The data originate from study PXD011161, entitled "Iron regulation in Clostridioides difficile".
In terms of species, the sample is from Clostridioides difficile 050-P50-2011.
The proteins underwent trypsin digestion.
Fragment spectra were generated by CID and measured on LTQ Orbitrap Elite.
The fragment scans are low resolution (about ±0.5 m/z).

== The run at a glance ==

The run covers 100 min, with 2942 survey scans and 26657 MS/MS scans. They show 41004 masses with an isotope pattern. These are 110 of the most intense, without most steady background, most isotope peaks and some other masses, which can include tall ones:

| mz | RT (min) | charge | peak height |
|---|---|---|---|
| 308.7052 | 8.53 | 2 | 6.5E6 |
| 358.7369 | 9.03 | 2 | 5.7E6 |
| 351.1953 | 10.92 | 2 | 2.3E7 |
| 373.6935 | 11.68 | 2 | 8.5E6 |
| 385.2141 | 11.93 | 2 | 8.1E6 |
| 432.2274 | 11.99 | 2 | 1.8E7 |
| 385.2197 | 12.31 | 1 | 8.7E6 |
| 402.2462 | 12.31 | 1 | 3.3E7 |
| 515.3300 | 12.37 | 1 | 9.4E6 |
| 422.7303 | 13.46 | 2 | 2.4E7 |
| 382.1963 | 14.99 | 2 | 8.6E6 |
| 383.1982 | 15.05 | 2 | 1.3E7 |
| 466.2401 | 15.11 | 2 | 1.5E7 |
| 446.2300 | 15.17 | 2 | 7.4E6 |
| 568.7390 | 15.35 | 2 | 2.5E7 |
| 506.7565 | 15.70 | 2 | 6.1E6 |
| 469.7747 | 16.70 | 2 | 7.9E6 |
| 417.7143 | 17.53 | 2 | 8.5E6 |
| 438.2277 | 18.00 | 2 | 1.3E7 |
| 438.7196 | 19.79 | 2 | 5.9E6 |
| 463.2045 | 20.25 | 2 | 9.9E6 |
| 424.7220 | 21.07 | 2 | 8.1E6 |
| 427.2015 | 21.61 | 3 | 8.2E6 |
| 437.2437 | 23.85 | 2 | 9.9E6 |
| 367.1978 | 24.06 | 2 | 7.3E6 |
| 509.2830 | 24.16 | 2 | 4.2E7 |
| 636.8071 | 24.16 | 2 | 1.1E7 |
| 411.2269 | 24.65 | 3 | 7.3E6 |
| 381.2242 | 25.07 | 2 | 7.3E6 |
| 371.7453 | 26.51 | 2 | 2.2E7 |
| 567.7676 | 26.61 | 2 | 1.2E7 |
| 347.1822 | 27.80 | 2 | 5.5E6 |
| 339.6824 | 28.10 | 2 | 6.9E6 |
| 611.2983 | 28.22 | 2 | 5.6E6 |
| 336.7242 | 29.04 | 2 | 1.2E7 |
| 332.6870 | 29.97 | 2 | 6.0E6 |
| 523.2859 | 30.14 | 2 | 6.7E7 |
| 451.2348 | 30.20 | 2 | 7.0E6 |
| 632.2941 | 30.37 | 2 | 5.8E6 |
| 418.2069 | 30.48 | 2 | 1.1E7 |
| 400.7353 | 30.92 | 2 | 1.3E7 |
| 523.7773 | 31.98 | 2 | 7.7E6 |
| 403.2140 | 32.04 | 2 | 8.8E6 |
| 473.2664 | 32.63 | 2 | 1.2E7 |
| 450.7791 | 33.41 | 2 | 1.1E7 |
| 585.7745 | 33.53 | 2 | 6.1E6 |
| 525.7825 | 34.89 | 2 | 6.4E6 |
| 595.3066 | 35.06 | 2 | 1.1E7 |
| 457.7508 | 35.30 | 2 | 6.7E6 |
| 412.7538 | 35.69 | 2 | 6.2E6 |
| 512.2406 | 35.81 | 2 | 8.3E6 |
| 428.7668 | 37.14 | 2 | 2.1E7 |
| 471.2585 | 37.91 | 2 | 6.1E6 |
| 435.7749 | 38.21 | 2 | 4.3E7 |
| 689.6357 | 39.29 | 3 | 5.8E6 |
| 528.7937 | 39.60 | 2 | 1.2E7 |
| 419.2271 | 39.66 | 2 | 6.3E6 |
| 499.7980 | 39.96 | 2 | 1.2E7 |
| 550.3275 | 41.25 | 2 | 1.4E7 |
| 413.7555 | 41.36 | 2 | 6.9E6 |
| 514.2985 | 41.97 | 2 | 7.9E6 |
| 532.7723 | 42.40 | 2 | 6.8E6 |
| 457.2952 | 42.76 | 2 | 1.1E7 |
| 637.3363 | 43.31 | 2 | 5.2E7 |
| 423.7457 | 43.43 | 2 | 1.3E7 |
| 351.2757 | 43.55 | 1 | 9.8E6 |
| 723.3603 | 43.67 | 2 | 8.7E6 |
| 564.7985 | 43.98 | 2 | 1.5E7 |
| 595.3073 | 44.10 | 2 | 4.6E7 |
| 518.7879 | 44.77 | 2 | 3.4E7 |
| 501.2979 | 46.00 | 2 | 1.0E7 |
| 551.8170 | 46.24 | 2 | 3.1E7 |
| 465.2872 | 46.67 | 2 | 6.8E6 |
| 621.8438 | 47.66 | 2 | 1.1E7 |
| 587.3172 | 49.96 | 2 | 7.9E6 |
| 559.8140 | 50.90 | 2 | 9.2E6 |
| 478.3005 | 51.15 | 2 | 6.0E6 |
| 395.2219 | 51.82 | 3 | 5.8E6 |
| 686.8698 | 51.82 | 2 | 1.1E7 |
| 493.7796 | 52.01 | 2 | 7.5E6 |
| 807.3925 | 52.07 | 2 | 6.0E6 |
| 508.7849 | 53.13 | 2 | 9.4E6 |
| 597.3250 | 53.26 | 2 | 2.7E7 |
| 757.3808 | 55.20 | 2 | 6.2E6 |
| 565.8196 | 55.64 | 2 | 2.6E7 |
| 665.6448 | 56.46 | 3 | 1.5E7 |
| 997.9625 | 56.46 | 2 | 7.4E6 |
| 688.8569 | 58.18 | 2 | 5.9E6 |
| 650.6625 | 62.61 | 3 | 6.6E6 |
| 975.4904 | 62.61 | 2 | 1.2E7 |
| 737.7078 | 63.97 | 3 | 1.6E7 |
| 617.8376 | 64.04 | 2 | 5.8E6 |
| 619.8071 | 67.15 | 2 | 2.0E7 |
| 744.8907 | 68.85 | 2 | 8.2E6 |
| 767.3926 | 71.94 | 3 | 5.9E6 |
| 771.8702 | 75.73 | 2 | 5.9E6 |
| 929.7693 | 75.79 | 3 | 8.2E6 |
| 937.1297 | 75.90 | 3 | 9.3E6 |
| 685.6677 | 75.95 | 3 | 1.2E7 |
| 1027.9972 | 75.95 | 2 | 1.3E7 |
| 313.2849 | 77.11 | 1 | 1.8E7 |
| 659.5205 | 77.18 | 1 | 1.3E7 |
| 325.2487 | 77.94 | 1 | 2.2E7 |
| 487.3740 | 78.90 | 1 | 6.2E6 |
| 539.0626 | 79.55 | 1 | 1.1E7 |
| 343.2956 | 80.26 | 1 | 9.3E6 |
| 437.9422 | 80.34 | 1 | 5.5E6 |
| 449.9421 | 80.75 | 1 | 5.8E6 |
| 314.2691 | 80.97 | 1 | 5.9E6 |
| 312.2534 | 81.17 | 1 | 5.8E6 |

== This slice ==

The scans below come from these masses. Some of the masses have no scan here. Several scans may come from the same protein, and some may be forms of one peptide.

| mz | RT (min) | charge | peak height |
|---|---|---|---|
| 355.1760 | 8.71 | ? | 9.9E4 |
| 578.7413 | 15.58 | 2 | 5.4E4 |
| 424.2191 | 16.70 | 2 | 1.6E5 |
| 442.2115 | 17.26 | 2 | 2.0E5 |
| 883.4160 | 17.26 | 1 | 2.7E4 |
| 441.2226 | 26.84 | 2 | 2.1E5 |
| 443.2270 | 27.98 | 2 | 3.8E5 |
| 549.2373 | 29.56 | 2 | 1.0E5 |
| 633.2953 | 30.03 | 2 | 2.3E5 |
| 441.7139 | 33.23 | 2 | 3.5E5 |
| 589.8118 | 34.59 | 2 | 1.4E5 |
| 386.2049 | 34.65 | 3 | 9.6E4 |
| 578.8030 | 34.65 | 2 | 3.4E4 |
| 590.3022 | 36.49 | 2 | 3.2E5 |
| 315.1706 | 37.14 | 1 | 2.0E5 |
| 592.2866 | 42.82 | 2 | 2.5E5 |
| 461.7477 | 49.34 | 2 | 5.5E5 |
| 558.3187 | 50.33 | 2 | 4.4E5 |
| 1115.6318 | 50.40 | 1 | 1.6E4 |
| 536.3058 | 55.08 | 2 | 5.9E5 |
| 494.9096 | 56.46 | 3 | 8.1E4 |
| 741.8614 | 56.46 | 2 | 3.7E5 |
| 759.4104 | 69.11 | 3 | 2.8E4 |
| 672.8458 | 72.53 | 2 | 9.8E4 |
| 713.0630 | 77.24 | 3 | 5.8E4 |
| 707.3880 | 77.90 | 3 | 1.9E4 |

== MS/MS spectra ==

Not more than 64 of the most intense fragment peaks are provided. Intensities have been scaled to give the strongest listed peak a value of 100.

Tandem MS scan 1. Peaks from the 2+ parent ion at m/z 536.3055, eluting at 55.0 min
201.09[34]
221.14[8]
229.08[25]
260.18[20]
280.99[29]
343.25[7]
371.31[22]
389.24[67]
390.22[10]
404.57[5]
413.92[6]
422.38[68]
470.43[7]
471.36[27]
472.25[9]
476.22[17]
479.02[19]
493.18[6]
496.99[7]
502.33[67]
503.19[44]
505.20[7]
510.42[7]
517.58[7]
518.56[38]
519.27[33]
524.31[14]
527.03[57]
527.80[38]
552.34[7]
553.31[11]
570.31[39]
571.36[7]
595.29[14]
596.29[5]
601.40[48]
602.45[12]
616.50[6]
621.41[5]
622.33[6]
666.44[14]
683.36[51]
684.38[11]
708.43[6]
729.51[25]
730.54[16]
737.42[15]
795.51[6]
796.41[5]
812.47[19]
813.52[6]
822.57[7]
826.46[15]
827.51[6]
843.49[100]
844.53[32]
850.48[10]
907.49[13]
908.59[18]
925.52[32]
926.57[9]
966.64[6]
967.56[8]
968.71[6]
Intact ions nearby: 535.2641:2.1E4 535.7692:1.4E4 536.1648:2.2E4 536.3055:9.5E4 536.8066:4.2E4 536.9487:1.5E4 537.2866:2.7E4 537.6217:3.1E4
Assigned peaks:
mz,ion
201.09,a(2)
229.08,b(2)
260.18,y(2)
343.25,b(3)
371.31,y(3)-18
389.24,y(3)
390.22,y(3) M+1
422.38,y(7)^2
471.36,b(4)
472.25,b(4) M+1
479.02,y(8)^2
502.33,y(4)
527.03,prec-18^2
552.34,b(5)-18
553.31,b(5)-17
570.31,b(5)
571.36,b(5) M+1
601.40,y(5)
602.45,y(5) M+1
666.44,b(6)-17
683.36,b(6)
684.38,b(6) M+1
729.51,y(6)
795.51,b(7)-17
812.47,b(7)
813.52,b(7) M+1
826.46,y(7)-17
827.51,y(7)-17 M+1
843.49,y(7)
844.53,y(7) M+1
907.49,b(8)-18
925.52,b(8)
926.57,b(8) M+1
Assignment: DLNQVIEIK [99%]

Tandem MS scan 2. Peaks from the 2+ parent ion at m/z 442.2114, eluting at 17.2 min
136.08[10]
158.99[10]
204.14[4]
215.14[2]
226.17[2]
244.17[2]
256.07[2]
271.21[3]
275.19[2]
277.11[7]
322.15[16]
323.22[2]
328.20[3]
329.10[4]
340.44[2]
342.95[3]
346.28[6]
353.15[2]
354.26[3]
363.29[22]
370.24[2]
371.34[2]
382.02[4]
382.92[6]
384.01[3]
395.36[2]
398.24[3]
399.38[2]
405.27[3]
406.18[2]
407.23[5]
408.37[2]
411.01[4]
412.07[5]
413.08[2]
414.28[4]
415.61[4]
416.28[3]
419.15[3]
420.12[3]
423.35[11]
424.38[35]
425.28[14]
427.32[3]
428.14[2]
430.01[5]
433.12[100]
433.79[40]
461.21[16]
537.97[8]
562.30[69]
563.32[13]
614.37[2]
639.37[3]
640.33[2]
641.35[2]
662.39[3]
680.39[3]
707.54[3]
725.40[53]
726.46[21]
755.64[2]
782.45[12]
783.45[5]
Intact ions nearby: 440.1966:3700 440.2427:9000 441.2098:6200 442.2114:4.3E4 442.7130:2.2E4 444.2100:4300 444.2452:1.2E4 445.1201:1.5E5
Assigned peaks:
mz,ion
136.08,imm(Y)
158.99,b(2)
204.14,y(2)
275.19,y(3)
322.15,b(3)
346.28,y(4)
363.29,y(7)^2
405.27,b(4)-18
423.35,b(4)
433.12,prec-18^2
461.21,y(5)
562.30,y(6)
563.32,y(6) M+1
662.39,b(7)-18
680.39,b(7)
725.40,y(7)
726.46,y(7) M+1
782.45,y(8)
783.45,y(8) M+1
Assignment: TGYTDAAGK [99%]

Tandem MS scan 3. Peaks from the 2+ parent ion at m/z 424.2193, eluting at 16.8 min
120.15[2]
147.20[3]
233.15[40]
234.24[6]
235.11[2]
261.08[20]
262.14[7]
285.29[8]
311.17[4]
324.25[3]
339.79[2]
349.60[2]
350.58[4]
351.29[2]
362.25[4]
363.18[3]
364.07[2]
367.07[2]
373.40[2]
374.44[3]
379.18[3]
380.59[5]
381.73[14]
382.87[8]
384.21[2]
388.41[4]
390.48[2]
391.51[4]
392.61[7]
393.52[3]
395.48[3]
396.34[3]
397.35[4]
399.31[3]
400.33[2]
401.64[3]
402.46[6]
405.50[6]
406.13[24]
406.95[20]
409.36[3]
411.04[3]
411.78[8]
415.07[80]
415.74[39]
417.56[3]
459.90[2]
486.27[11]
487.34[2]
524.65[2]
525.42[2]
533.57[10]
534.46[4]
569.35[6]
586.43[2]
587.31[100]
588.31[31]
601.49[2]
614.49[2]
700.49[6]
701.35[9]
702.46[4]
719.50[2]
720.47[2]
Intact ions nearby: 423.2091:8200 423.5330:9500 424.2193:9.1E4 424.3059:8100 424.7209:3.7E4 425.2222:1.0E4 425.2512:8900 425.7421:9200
Assigned peaks:
mz,ion
147.20,y(1)
233.15,a(2)
261.08,b(2)
262.14,y(2)
362.25,b(3)
399.31,y(3)
415.07,prec-18^2
486.27,y(4)
487.34,y(4) M+1
586.43,b(5)
587.31,y(5)
588.31,y(5) M+1
700.49,y(6)
701.35,b(6)
702.46,b(6) M+1
Assignment: FLTSHDK [99%]

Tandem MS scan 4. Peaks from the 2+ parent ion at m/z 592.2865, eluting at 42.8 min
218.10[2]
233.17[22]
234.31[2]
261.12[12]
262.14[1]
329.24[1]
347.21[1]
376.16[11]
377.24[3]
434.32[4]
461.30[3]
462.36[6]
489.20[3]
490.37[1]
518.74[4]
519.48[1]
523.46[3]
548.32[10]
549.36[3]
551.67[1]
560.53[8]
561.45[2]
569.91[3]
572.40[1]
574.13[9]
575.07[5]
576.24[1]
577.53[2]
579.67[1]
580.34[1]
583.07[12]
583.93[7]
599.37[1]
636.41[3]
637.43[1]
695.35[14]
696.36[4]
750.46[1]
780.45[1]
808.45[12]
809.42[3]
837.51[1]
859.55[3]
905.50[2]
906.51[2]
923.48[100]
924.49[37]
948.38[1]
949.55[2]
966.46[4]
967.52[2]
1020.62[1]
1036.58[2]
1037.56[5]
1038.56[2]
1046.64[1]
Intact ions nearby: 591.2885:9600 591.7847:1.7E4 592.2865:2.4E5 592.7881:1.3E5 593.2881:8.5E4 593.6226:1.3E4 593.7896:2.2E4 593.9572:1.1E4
Assigned peaks:
mz,ion
233.17,a(2)
261.12,b(2)
376.16,b(3)
377.24,b(3) M+1
434.32,y(4)
461.30,a(4)
462.36,y(8)^2
489.20,b(4)
490.37,b(4) M+1
518.74,y(9)^2
548.32,y(5)
549.36,y(5) M+1
583.07,prec-18^2
636.41,b(5)
637.43,b(5) M+1
695.35,y(6)
696.36,y(6) M+1
808.45,y(7)
906.51,y(8)-17
923.48,y(8)
924.49,y(8) M+1
966.46,b(8)
967.52,b(8) M+1
1036.58,y(9)
1037.56,b(9)
1038.56,b(9) M+1
Assignment: FIDLM[Oxidation]NSEAK [99%]

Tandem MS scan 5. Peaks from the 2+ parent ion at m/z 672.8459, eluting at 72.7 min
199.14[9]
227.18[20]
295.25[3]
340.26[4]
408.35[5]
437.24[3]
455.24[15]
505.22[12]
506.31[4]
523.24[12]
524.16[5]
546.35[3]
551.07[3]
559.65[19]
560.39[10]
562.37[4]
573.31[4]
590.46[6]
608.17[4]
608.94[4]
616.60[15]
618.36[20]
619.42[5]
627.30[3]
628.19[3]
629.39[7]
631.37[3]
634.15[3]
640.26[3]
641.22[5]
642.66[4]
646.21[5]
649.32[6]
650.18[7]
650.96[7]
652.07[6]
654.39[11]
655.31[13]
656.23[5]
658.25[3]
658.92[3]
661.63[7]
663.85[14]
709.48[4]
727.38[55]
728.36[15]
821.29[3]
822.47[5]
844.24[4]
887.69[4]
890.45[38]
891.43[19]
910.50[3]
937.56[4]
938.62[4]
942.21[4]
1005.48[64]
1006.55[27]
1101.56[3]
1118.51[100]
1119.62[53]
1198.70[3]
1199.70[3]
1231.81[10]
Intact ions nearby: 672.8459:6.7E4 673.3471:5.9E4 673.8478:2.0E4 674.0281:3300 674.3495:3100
Assigned peaks:
mz,ion
199.14,a(2)
227.18,b(2)
340.26,b(3)
408.35,y(3)
437.24,b(4)-18
455.24,b(4)
505.22,y(4)-18
523.24,y(4)
524.16,y(4) M+1
559.65,y(9)^2
616.60,y(10)^2
618.36,b(5)
619.42,b(5) M+1
663.85,prec-18^2
727.38,y(6)
728.36,y(6) M+1
822.47,b(7)
890.45,y(7)
891.43,y(7) M+1
937.56,b(8)
1005.48,y(8)
1006.55,y(8) M+1
1101.56,y(9)-17
1118.51,y(9)
1119.62,y(9) M+1
1198.70,b(10)
Assignment: ILIDYGFDNFK [99%]

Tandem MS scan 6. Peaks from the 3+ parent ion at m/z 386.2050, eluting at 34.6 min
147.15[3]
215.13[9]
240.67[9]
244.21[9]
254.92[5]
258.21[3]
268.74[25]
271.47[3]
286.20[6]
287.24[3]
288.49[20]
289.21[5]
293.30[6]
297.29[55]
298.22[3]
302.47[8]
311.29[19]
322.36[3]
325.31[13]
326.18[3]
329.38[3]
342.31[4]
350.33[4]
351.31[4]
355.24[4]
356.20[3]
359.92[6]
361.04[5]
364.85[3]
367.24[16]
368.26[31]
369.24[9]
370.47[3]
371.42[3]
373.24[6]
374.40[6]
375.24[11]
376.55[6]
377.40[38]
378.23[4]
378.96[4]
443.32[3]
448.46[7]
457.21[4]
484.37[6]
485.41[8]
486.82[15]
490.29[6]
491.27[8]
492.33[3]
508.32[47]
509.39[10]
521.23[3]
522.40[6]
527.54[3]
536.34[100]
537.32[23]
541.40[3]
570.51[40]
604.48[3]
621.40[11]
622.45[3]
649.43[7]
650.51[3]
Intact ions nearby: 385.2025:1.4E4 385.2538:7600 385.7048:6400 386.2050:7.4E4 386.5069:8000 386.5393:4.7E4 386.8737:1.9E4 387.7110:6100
Assigned peaks:
mz,ion
147.15,y(1)
244.21,y(2)
268.74,y(4)^2
302.47,b(5)-18^2
311.29,b(5)^2
325.31,y(5)^2
355.24,y(3)-18
367.24,a(3)
373.24,y(3)
508.32,b(4)
509.39,b(4) M+1
536.34,y(4)
537.32,y(4) M+1
621.40,b(5)
622.45,b(5) M+1
649.43,y(5)
650.51,y(5) M+1
Assignment: QHELIYEPK [99%]

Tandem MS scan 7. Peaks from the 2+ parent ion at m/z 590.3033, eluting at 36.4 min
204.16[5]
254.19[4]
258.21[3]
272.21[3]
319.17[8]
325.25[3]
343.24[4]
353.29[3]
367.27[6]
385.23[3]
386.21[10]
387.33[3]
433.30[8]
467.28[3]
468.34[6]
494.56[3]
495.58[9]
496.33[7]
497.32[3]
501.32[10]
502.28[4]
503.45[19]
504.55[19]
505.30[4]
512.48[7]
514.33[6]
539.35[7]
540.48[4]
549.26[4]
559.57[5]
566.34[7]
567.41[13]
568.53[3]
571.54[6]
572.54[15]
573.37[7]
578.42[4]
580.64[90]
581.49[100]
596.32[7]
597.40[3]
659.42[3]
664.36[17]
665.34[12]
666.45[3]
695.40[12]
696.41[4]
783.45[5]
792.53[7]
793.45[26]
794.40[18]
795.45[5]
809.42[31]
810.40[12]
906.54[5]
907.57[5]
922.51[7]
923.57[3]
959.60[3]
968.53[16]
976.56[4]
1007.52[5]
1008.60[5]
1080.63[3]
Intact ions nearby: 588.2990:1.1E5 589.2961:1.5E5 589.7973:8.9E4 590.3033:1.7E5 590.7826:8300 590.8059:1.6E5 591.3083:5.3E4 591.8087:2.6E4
Assigned peaks:
mz,ion
204.16,y(2)
258.21,b(3)
319.17,y(3)
343.24,a(4)
353.29,b(4)-18
433.30,y(4)
467.28,b(5)-18
468.34,b(5)-17
503.45,y(9)-18^2
566.34,b(6)-18
567.41,b(6)-17
568.53,b(6)-17 M+1
581.49,prec-18^2
596.32,y(5)
597.40,y(5) M+1
695.40,y(6)
696.41,y(6) M+1
809.42,y(7)
810.40,y(7) M+1
922.51,y(8)
923.57,y(8) M+1
976.56,b(9)
1080.63,y(10)
Assignment: VGTLNVYNN[Deamidated]GK [98%]

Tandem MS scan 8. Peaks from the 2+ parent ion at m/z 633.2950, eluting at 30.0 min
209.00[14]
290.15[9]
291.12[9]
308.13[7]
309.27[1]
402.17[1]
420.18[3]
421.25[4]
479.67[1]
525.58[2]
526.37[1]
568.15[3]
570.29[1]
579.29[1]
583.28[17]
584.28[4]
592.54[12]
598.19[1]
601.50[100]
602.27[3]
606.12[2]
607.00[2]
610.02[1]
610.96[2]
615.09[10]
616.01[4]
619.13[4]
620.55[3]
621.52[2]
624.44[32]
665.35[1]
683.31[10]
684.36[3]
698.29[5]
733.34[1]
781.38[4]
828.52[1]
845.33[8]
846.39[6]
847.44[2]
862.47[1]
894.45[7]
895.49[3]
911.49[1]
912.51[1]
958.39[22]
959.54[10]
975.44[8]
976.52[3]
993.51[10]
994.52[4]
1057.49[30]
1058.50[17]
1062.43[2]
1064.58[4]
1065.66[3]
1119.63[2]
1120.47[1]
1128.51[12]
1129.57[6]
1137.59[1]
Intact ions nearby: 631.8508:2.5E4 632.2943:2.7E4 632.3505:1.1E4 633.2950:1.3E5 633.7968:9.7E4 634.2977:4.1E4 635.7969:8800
Assigned peaks:
mz,ion
209.00,b(2)
290.15,b(3)-18
291.12,y(3)
308.13,b(3)
420.18,y(4)
421.25,b(4)
568.15,b(5)
583.28,y(5)
584.28,y(5) M+1
624.44,prec-18^2
683.31,b(6)
684.36,b(6) M+1
698.29,y(6)
845.33,y(7)
846.39,b(7)
847.44,b(7) M+1
958.39,y(8)
959.54,y(8) M+1
975.44,b(8)
976.52,b(8) M+1
1057.49,y(9)
1058.50,y(9) M+1
1062.43,b(9)
1128.51,y(10)
1129.57,y(10) M+1
Assignment: HAVLM[Oxidation]DYESGK [99%]

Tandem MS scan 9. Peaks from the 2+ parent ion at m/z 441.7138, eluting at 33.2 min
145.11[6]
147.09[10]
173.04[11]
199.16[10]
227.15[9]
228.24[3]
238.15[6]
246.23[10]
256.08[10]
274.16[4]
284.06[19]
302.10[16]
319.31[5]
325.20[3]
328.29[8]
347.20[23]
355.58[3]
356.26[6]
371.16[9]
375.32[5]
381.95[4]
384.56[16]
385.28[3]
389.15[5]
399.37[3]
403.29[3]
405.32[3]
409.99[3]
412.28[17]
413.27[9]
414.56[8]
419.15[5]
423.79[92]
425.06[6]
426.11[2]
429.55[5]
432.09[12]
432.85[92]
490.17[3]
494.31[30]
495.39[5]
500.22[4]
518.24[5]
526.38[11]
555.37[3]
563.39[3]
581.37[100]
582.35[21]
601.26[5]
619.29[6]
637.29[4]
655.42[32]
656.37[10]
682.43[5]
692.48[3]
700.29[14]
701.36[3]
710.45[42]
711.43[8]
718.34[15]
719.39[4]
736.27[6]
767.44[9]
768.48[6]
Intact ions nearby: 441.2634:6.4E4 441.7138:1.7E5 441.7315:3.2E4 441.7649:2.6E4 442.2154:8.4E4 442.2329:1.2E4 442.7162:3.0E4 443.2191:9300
Assigned peaks:
mz,ion
145.11,a(2)
147.09,y(1)
173.04,b(2)
246.23,y(2)
274.16,a(3)
284.06,b(3)-18
302.10,b(3)
347.20,y(3)
371.16,b(4)-18
389.15,b(4)
432.85,prec-18^2
494.31,y(4)
495.39,y(4) M+1
518.24,b(5)-18
563.39,y(5)-18
581.37,y(5)
582.35,y(5) M+1
619.29,b(6)-18
637.29,b(6)
710.45,y(6)
711.43,y(6) M+1
718.34,b(7)-18
736.27,b(7)
767.44,y(7)
768.48,y(7) M+1
Assignment: N[Deamidated]GESFTVK [98%]

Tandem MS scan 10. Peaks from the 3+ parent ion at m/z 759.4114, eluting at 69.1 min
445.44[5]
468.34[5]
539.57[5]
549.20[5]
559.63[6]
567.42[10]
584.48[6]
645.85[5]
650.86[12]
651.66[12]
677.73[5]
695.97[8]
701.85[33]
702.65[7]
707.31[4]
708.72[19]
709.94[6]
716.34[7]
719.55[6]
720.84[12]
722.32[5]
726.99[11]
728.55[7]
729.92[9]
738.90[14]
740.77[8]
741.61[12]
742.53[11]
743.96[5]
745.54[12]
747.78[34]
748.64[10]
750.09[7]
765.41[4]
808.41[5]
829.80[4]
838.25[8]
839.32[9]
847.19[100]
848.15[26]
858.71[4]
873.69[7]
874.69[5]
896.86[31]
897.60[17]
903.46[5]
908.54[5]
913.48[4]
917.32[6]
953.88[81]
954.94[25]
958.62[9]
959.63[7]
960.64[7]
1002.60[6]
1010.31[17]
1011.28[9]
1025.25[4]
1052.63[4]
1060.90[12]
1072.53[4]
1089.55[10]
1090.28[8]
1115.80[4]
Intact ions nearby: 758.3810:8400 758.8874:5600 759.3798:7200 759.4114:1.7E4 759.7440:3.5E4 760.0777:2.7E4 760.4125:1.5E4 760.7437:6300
Assigned peaks:
mz,ion
584.48,b(6)
650.86,y(12)^2
708.72,y(13)^2
765.41,y(14)^2
847.19,y(15)^2
896.86,y(16)^2
953.88,y(17)^2
1002.60,y(9)
1010.31,y(18)^2
1060.90,y(19)^2
1089.55,y(20)^2
Assignment: VGTLNVYNN[Deamidated]GKLENSIDLIAK [90%]; else VGTLNVYN[Deamidated]NGKLENSIDLIAK [5%]

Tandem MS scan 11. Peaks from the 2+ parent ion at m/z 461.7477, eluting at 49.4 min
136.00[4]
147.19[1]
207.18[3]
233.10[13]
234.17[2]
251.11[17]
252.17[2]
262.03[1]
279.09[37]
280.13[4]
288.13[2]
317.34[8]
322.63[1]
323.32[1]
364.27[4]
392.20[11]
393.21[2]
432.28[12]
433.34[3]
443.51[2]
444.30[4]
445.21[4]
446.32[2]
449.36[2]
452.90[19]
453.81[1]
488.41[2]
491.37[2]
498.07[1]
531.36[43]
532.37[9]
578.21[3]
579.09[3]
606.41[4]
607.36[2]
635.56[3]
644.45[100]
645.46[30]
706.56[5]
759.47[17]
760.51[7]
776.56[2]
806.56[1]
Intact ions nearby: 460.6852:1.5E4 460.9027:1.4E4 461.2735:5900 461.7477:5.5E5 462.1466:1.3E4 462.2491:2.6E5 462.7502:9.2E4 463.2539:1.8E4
Assigned peaks:
mz,ion
147.19,y(1)
251.11,a(2)
279.09,b(2)
317.34,y(3)
364.27,a(3)
392.20,b(3)
393.21,b(3) M+1
432.28,y(4)
433.34,y(4) M+1
452.90,prec-18^2
531.36,y(5)
532.37,y(5) M+1
606.41,b(5)
607.36,b(5) M+1
644.45,y(6)
645.46,y(6) M+1
759.47,y(7)
760.51,y(7) M+1
Assignment: YDIVDGIK [99%]

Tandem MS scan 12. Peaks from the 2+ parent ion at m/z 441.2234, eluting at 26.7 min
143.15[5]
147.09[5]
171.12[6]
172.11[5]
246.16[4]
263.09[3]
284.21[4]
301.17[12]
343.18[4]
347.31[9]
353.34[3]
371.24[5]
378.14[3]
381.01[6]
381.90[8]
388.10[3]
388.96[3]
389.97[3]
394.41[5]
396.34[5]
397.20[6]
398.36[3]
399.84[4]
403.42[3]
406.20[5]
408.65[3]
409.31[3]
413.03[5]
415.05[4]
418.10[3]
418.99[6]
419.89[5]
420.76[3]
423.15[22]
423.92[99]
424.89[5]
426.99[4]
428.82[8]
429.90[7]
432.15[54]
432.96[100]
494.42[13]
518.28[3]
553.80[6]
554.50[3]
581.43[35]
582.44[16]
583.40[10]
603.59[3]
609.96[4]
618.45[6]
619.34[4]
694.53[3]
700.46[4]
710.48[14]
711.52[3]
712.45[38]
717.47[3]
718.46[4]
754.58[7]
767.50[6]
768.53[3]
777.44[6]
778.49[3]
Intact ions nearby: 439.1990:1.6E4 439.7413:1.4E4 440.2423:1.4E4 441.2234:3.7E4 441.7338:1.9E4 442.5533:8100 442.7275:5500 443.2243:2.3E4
Against scan 9, the neutral mass is about 0.98 Da lighter. Recurring here: scan 9's y(3), y(4), y(5), y(6) and y(7).
Assigned peaks:
mz,ion
284.21,b(3)-17
301.17,b(3)
347.31,y(3)
371.24,b(4)-17
432.15,prec-18^2
494.42,y(4)
518.28,b(5)-17
581.43,y(5)
582.44,y(5) M+1
710.48,y(6)
711.52,y(6) M+1
717.47,b(7)-18
718.46,b(7)-17
767.50,y(7)
768.53,y(7) M+1
Assignment: NGESFTVK [99%]

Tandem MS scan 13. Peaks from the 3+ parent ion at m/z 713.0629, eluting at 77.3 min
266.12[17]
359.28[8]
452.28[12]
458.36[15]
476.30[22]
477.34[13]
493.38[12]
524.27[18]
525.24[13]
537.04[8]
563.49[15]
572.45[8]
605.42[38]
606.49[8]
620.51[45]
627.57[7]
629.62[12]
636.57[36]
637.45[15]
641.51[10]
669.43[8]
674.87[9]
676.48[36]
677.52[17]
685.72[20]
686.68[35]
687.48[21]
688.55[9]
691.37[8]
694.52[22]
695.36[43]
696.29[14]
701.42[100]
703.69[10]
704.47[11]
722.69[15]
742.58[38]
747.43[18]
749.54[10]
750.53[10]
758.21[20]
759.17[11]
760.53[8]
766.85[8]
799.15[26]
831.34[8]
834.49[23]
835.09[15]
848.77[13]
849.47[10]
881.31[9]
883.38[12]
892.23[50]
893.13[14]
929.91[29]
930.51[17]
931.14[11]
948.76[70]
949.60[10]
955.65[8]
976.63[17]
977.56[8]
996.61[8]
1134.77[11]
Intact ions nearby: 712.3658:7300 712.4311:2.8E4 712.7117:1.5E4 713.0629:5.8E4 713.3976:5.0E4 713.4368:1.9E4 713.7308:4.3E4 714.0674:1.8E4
Assigned peaks:
mz,ion
359.28,y(3)
458.36,y(4)
524.27,y(10)^2 or b(5)-17
537.04,b(10)-18^2
572.45,b(11)-18^2
605.42,y(5)
606.49,y(5) M+1
627.57,y(12)-18^2
629.62,b(12)-18^2
636.57,y(12)^2
676.48,y(6)
677.52,y(6) M+1
742.58,y(14)^2
747.43,y(7)
749.54,b(7)-18
750.53,b(7)-17
766.85,b(15)^2
799.15,y(15)^2
834.49,y(16)^2
849.47,b(8)-17
892.23,y(17)^2
948.76,y(18)^2
976.63,y(9)
977.56,y(9) M+1
1134.77,y(11)
Assignment: QLLDALLVHSANDAAFVLAR [99%]

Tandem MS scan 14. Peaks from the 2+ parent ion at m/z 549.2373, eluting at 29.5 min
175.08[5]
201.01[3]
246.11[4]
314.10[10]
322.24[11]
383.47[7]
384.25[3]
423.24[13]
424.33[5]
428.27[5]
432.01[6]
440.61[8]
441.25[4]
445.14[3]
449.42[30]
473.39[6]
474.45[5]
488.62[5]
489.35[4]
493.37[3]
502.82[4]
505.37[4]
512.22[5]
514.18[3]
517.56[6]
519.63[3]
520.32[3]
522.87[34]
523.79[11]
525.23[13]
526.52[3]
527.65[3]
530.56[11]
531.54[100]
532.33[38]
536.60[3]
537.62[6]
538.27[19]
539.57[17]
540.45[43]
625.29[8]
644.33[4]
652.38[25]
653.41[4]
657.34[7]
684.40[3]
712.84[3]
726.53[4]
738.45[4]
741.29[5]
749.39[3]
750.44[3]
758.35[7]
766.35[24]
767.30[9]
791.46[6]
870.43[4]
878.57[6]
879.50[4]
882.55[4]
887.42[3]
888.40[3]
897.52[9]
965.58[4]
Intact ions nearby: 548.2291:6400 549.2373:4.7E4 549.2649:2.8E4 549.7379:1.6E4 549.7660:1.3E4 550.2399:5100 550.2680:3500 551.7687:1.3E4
Assigned peaks:
mz,ion
175.08,y(1)
314.10,b(3)-18
322.24,y(2)
423.24,y(3)
424.33,y(3) M+1
428.27,b(4)-18
449.42,y(7)^2
520.32,y(4)-18
538.27,y(4)
540.45,prec-18^2
652.38,y(5)
653.41,y(5) M+1
657.34,b(6)-18
749.39,y(6)-17
758.35,b(7)-18
766.35,y(6)
767.30,y(6) M+1
897.52,y(7)
Assignment: EAMNNDTFR [99%]

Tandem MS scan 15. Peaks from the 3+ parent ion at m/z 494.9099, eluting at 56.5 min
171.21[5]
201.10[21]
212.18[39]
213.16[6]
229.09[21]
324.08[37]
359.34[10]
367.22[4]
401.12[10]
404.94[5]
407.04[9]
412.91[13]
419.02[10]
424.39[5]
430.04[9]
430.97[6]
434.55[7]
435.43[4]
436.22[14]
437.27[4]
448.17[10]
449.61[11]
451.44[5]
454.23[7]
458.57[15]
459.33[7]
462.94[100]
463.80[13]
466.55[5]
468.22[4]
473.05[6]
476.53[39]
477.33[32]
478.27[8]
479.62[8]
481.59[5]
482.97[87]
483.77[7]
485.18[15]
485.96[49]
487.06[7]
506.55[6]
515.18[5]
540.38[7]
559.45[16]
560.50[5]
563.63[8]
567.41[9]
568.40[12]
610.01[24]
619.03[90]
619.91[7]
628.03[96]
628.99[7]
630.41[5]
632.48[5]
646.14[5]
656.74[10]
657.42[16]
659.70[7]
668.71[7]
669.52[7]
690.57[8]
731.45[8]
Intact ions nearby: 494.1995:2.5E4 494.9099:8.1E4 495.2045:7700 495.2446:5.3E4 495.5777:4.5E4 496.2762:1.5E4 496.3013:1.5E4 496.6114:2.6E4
Assigned peaks:
mz,ion
201.10,a(2)
212.18,y(3)^2
229.09,b(2)
401.12,y(7)^2
436.22,b(4)-18
448.17,b(9)-18^2
454.23,b(4)
458.57,y(8)^2
567.41,b(5)
628.03,y(11)^2
657.42,y(5)
Assignment: DLPQIDGSSM[Oxidation]YLK [98%]

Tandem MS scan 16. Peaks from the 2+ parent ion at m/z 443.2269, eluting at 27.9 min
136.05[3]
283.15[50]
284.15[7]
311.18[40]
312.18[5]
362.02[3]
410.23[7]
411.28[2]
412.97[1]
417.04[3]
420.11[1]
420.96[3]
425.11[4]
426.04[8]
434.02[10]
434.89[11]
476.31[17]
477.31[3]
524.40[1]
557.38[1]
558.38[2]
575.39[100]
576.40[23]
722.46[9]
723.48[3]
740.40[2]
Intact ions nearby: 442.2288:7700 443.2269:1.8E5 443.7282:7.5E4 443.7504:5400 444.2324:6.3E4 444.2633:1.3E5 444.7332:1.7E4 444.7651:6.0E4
Assigned peaks:
mz,ion
283.15,a(2)
311.18,b(2)
410.23,b(3)
411.28,b(3) M+1
434.02,prec-18^2
476.31,y(4)
477.31,y(4) M+1
524.40,b(4)
557.38,y(5)-18
558.38,y(5)-17
575.39,y(5)
576.40,y(5) M+1
722.46,y(6)
723.48,y(6) M+1
Assignment: YFVNTNK [99%]

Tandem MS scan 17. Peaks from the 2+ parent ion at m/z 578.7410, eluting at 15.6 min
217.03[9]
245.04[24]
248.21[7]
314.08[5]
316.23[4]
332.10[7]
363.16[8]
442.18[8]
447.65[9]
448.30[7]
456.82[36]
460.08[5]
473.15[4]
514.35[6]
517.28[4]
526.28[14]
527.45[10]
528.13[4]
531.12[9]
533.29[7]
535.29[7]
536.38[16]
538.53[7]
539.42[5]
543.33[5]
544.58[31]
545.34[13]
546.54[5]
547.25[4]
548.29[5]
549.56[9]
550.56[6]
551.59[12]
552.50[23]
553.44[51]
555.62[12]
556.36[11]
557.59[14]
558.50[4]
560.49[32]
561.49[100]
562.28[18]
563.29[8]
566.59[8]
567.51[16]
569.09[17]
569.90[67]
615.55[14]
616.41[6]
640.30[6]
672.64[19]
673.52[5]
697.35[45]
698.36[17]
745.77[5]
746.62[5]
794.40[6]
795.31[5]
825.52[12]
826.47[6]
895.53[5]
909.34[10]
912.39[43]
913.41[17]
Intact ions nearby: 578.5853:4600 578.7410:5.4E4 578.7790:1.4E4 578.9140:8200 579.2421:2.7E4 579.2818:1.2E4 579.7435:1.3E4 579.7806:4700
Assigned peaks:
mz,ion
217.03,a(2)
245.04,b(2)
248.21,y(2)
314.08,b(3)-18
332.10,b(3)
363.16,y(3)
442.18,b(4)-18
456.82,y(8)^2
460.08,b(4)
517.28,b(5)
526.28,y(4)
569.90,prec-18^2
640.30,y(5)
697.35,y(6)
698.36,y(6) M+1
794.40,b(7)
825.52,y(7)
826.47,y(7) M+1
909.34,b(8)
912.39,y(8)
913.41,y(8) M+1
Assignment: DESQGNYDTK [99%]

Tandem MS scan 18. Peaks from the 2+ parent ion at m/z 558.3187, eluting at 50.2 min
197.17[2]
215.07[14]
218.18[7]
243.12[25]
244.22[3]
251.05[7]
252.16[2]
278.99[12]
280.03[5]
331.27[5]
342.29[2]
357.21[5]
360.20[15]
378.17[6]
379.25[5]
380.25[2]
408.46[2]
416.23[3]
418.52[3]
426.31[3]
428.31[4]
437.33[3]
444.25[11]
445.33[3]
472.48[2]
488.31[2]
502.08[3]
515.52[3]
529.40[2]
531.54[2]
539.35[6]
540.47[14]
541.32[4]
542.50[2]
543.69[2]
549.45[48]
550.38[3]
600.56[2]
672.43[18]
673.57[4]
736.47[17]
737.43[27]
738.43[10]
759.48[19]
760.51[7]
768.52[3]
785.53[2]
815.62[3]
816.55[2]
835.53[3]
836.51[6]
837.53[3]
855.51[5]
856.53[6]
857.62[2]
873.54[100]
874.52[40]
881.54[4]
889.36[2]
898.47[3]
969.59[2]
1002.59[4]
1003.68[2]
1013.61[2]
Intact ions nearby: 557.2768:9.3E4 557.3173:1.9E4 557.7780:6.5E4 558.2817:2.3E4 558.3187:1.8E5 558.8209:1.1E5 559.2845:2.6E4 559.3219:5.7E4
Assigned peaks:
mz,ion
215.07,a(2)
218.18,y(2)
243.12,b(2)
331.27,y(3)
357.21,b(3)
416.23,a(4)
437.33,y(8)^2
444.25,b(4)
445.33,b(4) M+1
539.35,b(5)-18
549.45,prec-18^2
672.43,y(6)
673.57,y(6) M+1
759.48,y(7)
760.51,y(7) M+1
855.51,y(8)-18
856.53,y(8)-17
857.62,y(8)-17 M+1
873.54,y(8)
874.52,y(8) M+1
881.54,b(8)-17
898.47,b(8)
969.59,b(9)
1002.59,y(9)
1003.68,y(9) M+1
Assignment: LENSIDLIAK [99%]

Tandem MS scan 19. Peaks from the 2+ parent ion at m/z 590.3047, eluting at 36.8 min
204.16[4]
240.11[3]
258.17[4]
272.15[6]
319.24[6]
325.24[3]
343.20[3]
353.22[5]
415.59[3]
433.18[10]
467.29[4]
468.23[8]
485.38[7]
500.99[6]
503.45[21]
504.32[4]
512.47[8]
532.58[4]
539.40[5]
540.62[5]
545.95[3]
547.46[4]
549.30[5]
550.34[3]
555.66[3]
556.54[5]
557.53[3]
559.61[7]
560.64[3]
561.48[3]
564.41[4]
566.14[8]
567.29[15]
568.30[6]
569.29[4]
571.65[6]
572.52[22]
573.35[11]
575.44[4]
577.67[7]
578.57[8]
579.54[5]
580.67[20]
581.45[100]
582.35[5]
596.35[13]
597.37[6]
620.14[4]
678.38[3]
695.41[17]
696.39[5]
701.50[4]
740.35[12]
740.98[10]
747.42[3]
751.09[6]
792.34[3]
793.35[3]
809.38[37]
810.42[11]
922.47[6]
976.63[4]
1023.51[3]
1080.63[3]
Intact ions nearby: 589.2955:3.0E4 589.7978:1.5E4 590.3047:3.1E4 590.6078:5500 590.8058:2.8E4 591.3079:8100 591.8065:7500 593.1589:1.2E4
Same precursor as scan 7 and at about the same time. Shared peaks include that scan's y(2), y(3), y(4), y(5), y(6), y(7), y(8) and y(10).
Assigned peaks:
mz,ion
204.16,y(2)
240.11,b(3)-18
258.17,b(3)
319.24,y(3)
343.20,a(4)
353.22,b(4)-18
433.18,y(4)
467.29,b(5)-18
468.23,b(5)-17
485.38,b(5)
503.45,y(9)-18^2
567.29,b(6)-17
568.30,b(6)-17 M+1
581.45,prec-18^2
596.35,y(5)
597.37,y(5) M+1
678.38,y(6)-17
695.41,y(6)
696.39,y(6) M+1
747.42,b(7)
792.34,y(7)-17
809.38,y(7)
810.42,y(7) M+1
922.47,y(8)
976.63,b(9)
1023.51,y(9)
1080.63,y(10)
Assignment: VGTLNVYNN[Deamidated]GK [95%]

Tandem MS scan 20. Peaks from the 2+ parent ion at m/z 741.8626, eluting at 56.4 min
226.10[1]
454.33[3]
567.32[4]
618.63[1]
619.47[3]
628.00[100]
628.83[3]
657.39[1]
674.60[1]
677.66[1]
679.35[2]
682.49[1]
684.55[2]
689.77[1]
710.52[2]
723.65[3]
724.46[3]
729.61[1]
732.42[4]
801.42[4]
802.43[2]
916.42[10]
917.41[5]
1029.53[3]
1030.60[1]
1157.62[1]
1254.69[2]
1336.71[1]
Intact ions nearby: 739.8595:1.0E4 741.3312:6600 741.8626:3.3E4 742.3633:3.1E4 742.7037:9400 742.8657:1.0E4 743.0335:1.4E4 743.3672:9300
Same neutral mass as scan 15, in a different charge state and at about the same time. The peaks in common include that scan's b(4), b(5), y(5) and y(11)^2.
Assigned peaks:
mz,ion
454.33,b(4)
567.32,b(5)
628.00,y(11)^2
657.39,y(5)
682.49,b(6)
801.42,y(7)
802.43,y(7) M+1
916.42,y(8)
917.41,y(8) M+1
1029.53,y(9)
1030.60,y(9) M+1
1336.71,b(12)
Assignment: DLPQIDGSSM[Oxidation]YLK [99%]

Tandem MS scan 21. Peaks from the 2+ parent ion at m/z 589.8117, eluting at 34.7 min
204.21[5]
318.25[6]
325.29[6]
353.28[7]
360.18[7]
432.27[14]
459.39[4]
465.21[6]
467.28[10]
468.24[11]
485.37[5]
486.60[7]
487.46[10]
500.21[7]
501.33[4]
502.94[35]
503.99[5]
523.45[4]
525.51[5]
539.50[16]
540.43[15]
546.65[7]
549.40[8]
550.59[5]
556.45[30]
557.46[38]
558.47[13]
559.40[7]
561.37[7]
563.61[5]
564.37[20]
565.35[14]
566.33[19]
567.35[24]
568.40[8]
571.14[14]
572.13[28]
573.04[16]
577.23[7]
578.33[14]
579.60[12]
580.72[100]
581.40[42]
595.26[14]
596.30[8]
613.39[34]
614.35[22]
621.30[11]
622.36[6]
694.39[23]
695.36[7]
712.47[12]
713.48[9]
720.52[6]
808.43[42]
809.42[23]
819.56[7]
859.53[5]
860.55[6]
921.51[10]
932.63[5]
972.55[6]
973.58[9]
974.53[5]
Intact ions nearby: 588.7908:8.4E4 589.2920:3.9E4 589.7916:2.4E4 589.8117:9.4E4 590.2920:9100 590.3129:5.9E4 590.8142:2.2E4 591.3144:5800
Assigned peaks:
mz,ion
204.21,y(2)
318.25,y(3)
353.28,b(4)-18
432.27,y(4)
467.28,b(5)-18
468.24,b(5)-17
485.37,b(5)
502.94,y(9)-18^2
566.33,b(6)-18
567.35,b(6)-17
568.40,b(6)-17 M+1
578.33,y(5)-17
580.72,prec-18^2
595.26,y(5)
694.39,y(6)
695.36,y(6) M+1
808.43,y(7)
809.42,y(7) M+1
921.51,y(8)
Assignment: VGTLNVYNNGK [99%]

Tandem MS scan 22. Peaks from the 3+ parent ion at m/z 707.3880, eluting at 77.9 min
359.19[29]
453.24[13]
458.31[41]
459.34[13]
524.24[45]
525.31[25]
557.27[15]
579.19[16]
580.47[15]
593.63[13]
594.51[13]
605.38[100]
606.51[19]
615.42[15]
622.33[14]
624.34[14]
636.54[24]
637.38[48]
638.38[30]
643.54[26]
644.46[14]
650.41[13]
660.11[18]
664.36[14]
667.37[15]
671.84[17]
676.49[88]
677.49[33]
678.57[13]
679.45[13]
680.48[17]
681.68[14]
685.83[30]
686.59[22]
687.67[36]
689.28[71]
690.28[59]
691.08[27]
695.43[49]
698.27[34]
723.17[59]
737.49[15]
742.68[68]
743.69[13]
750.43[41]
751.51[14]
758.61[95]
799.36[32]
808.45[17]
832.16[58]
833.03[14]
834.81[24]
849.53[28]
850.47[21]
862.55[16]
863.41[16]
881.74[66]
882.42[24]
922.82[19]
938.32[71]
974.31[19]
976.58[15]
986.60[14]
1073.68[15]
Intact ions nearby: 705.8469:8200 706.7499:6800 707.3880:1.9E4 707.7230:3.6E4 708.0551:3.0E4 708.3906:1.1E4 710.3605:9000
Compared with scan 13, this peptide measures about 17.02 Da lighter. Recurring here: that scan's y(4), y(5), y(6), y(9), y(12)^2, y(14)^2, y(15)^2 and y(16)^2. Shifted by that mass, divided by the ion's charge: that scan's b(15)^2 to 758.61.
Assigned peaks:
mz,ion
359.19,y(3)
453.24,b(4)
458.31,y(4)
459.34,y(4) M+1
524.24,b(5) or y(10)^2
605.38,y(5)
606.51,y(5) M+1
636.54,y(12)^2
637.38,b(6)
676.49,y(6)
677.49,y(6) M+1
685.83,y(13)^2
687.67,b(13)^2
723.17,b(14)^2
742.68,y(14)^2
750.43,b(7)
751.51,b(7) M+1
758.61,b(15)^2
799.36,y(15)^2
832.16,b(16)^2
834.81,y(16)^2
849.53,b(8)
862.55,y(8)
881.74,b(17)^2
938.32,b(18)^2
976.58,y(9)
986.60,b(9)
1073.68,b(10)
Assignment: [Gln->pyro-Glu]-QLLDALLVHSANDAAFVLAR [99%]

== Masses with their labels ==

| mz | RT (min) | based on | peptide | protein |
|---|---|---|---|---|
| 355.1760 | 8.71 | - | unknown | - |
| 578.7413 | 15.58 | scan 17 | DESQGNYDTK | dacF |
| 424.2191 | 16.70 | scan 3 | FLTSHDK | dacF |
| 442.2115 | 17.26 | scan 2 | TGYTDAAGK | dacF |
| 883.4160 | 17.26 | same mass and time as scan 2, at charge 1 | TGYTDAAGK | dacF |
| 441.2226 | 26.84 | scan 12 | NGESFTVK | dacF |
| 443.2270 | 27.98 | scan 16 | YFVNTNK | dacF |
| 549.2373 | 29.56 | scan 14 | EAMNNDTFR | dacF |
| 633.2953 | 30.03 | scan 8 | HAVLM[Oxidation]DYESGK | dacF |
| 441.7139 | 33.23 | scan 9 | N[Deamidated]GESFTVK | dacF |
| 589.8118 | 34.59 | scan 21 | VGTLNVYNNGK | dacF |
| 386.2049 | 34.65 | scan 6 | QHELIYEPK | dacF |
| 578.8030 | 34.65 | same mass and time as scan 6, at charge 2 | QHELIYEPK | dacF |
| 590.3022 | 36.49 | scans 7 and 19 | VGTLNVYNN[Deamidated]GK | dacF |
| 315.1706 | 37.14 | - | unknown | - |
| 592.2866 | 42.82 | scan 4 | FIDLM[Oxidation]NSEAK | dacF |
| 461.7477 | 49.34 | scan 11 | YDIVDGIK | dacF |
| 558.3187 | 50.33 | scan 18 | LENSIDLIAK | dacF |
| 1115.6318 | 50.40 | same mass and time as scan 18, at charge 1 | LENSIDLIAK | dacF |
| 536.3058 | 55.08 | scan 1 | DLNQVIEIK | dacF |
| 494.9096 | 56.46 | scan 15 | DLPQIDGSSM[Oxidation]YLK | dacF |
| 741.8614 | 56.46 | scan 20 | DLPQIDGSSM[Oxidation]YLK | dacF |
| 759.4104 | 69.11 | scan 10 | VGTLNVYNN[Deamidated]GKLENSIDLIAK (site uncertain) | dacF |
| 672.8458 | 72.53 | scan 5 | ILIDYGFDNFK | dacF |
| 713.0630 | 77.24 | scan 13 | QLLDALLVHSANDAAFVLAR | dacF |
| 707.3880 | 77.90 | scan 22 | [Gln->pyro-Glu]-QLLDALLVHSANDAAFVLAR | dacF |

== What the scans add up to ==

- Scans 1, 2, 3, 4, 5, 6, 7, 8, 9, 10, 11, 12, 13, 14, 15, 16, 17, 18, 19, 20, 21 and 22: 17 peptides of serine-type D-Ala-D-Ala carboxypeptidase (dacF, A0A031WGZ0). These scans cover residues 37-47, 78-127, 137-146, 179-187, 208-221, 233-249, 280-290, 311-319, 329-338 and 354-374 of its 429 residues.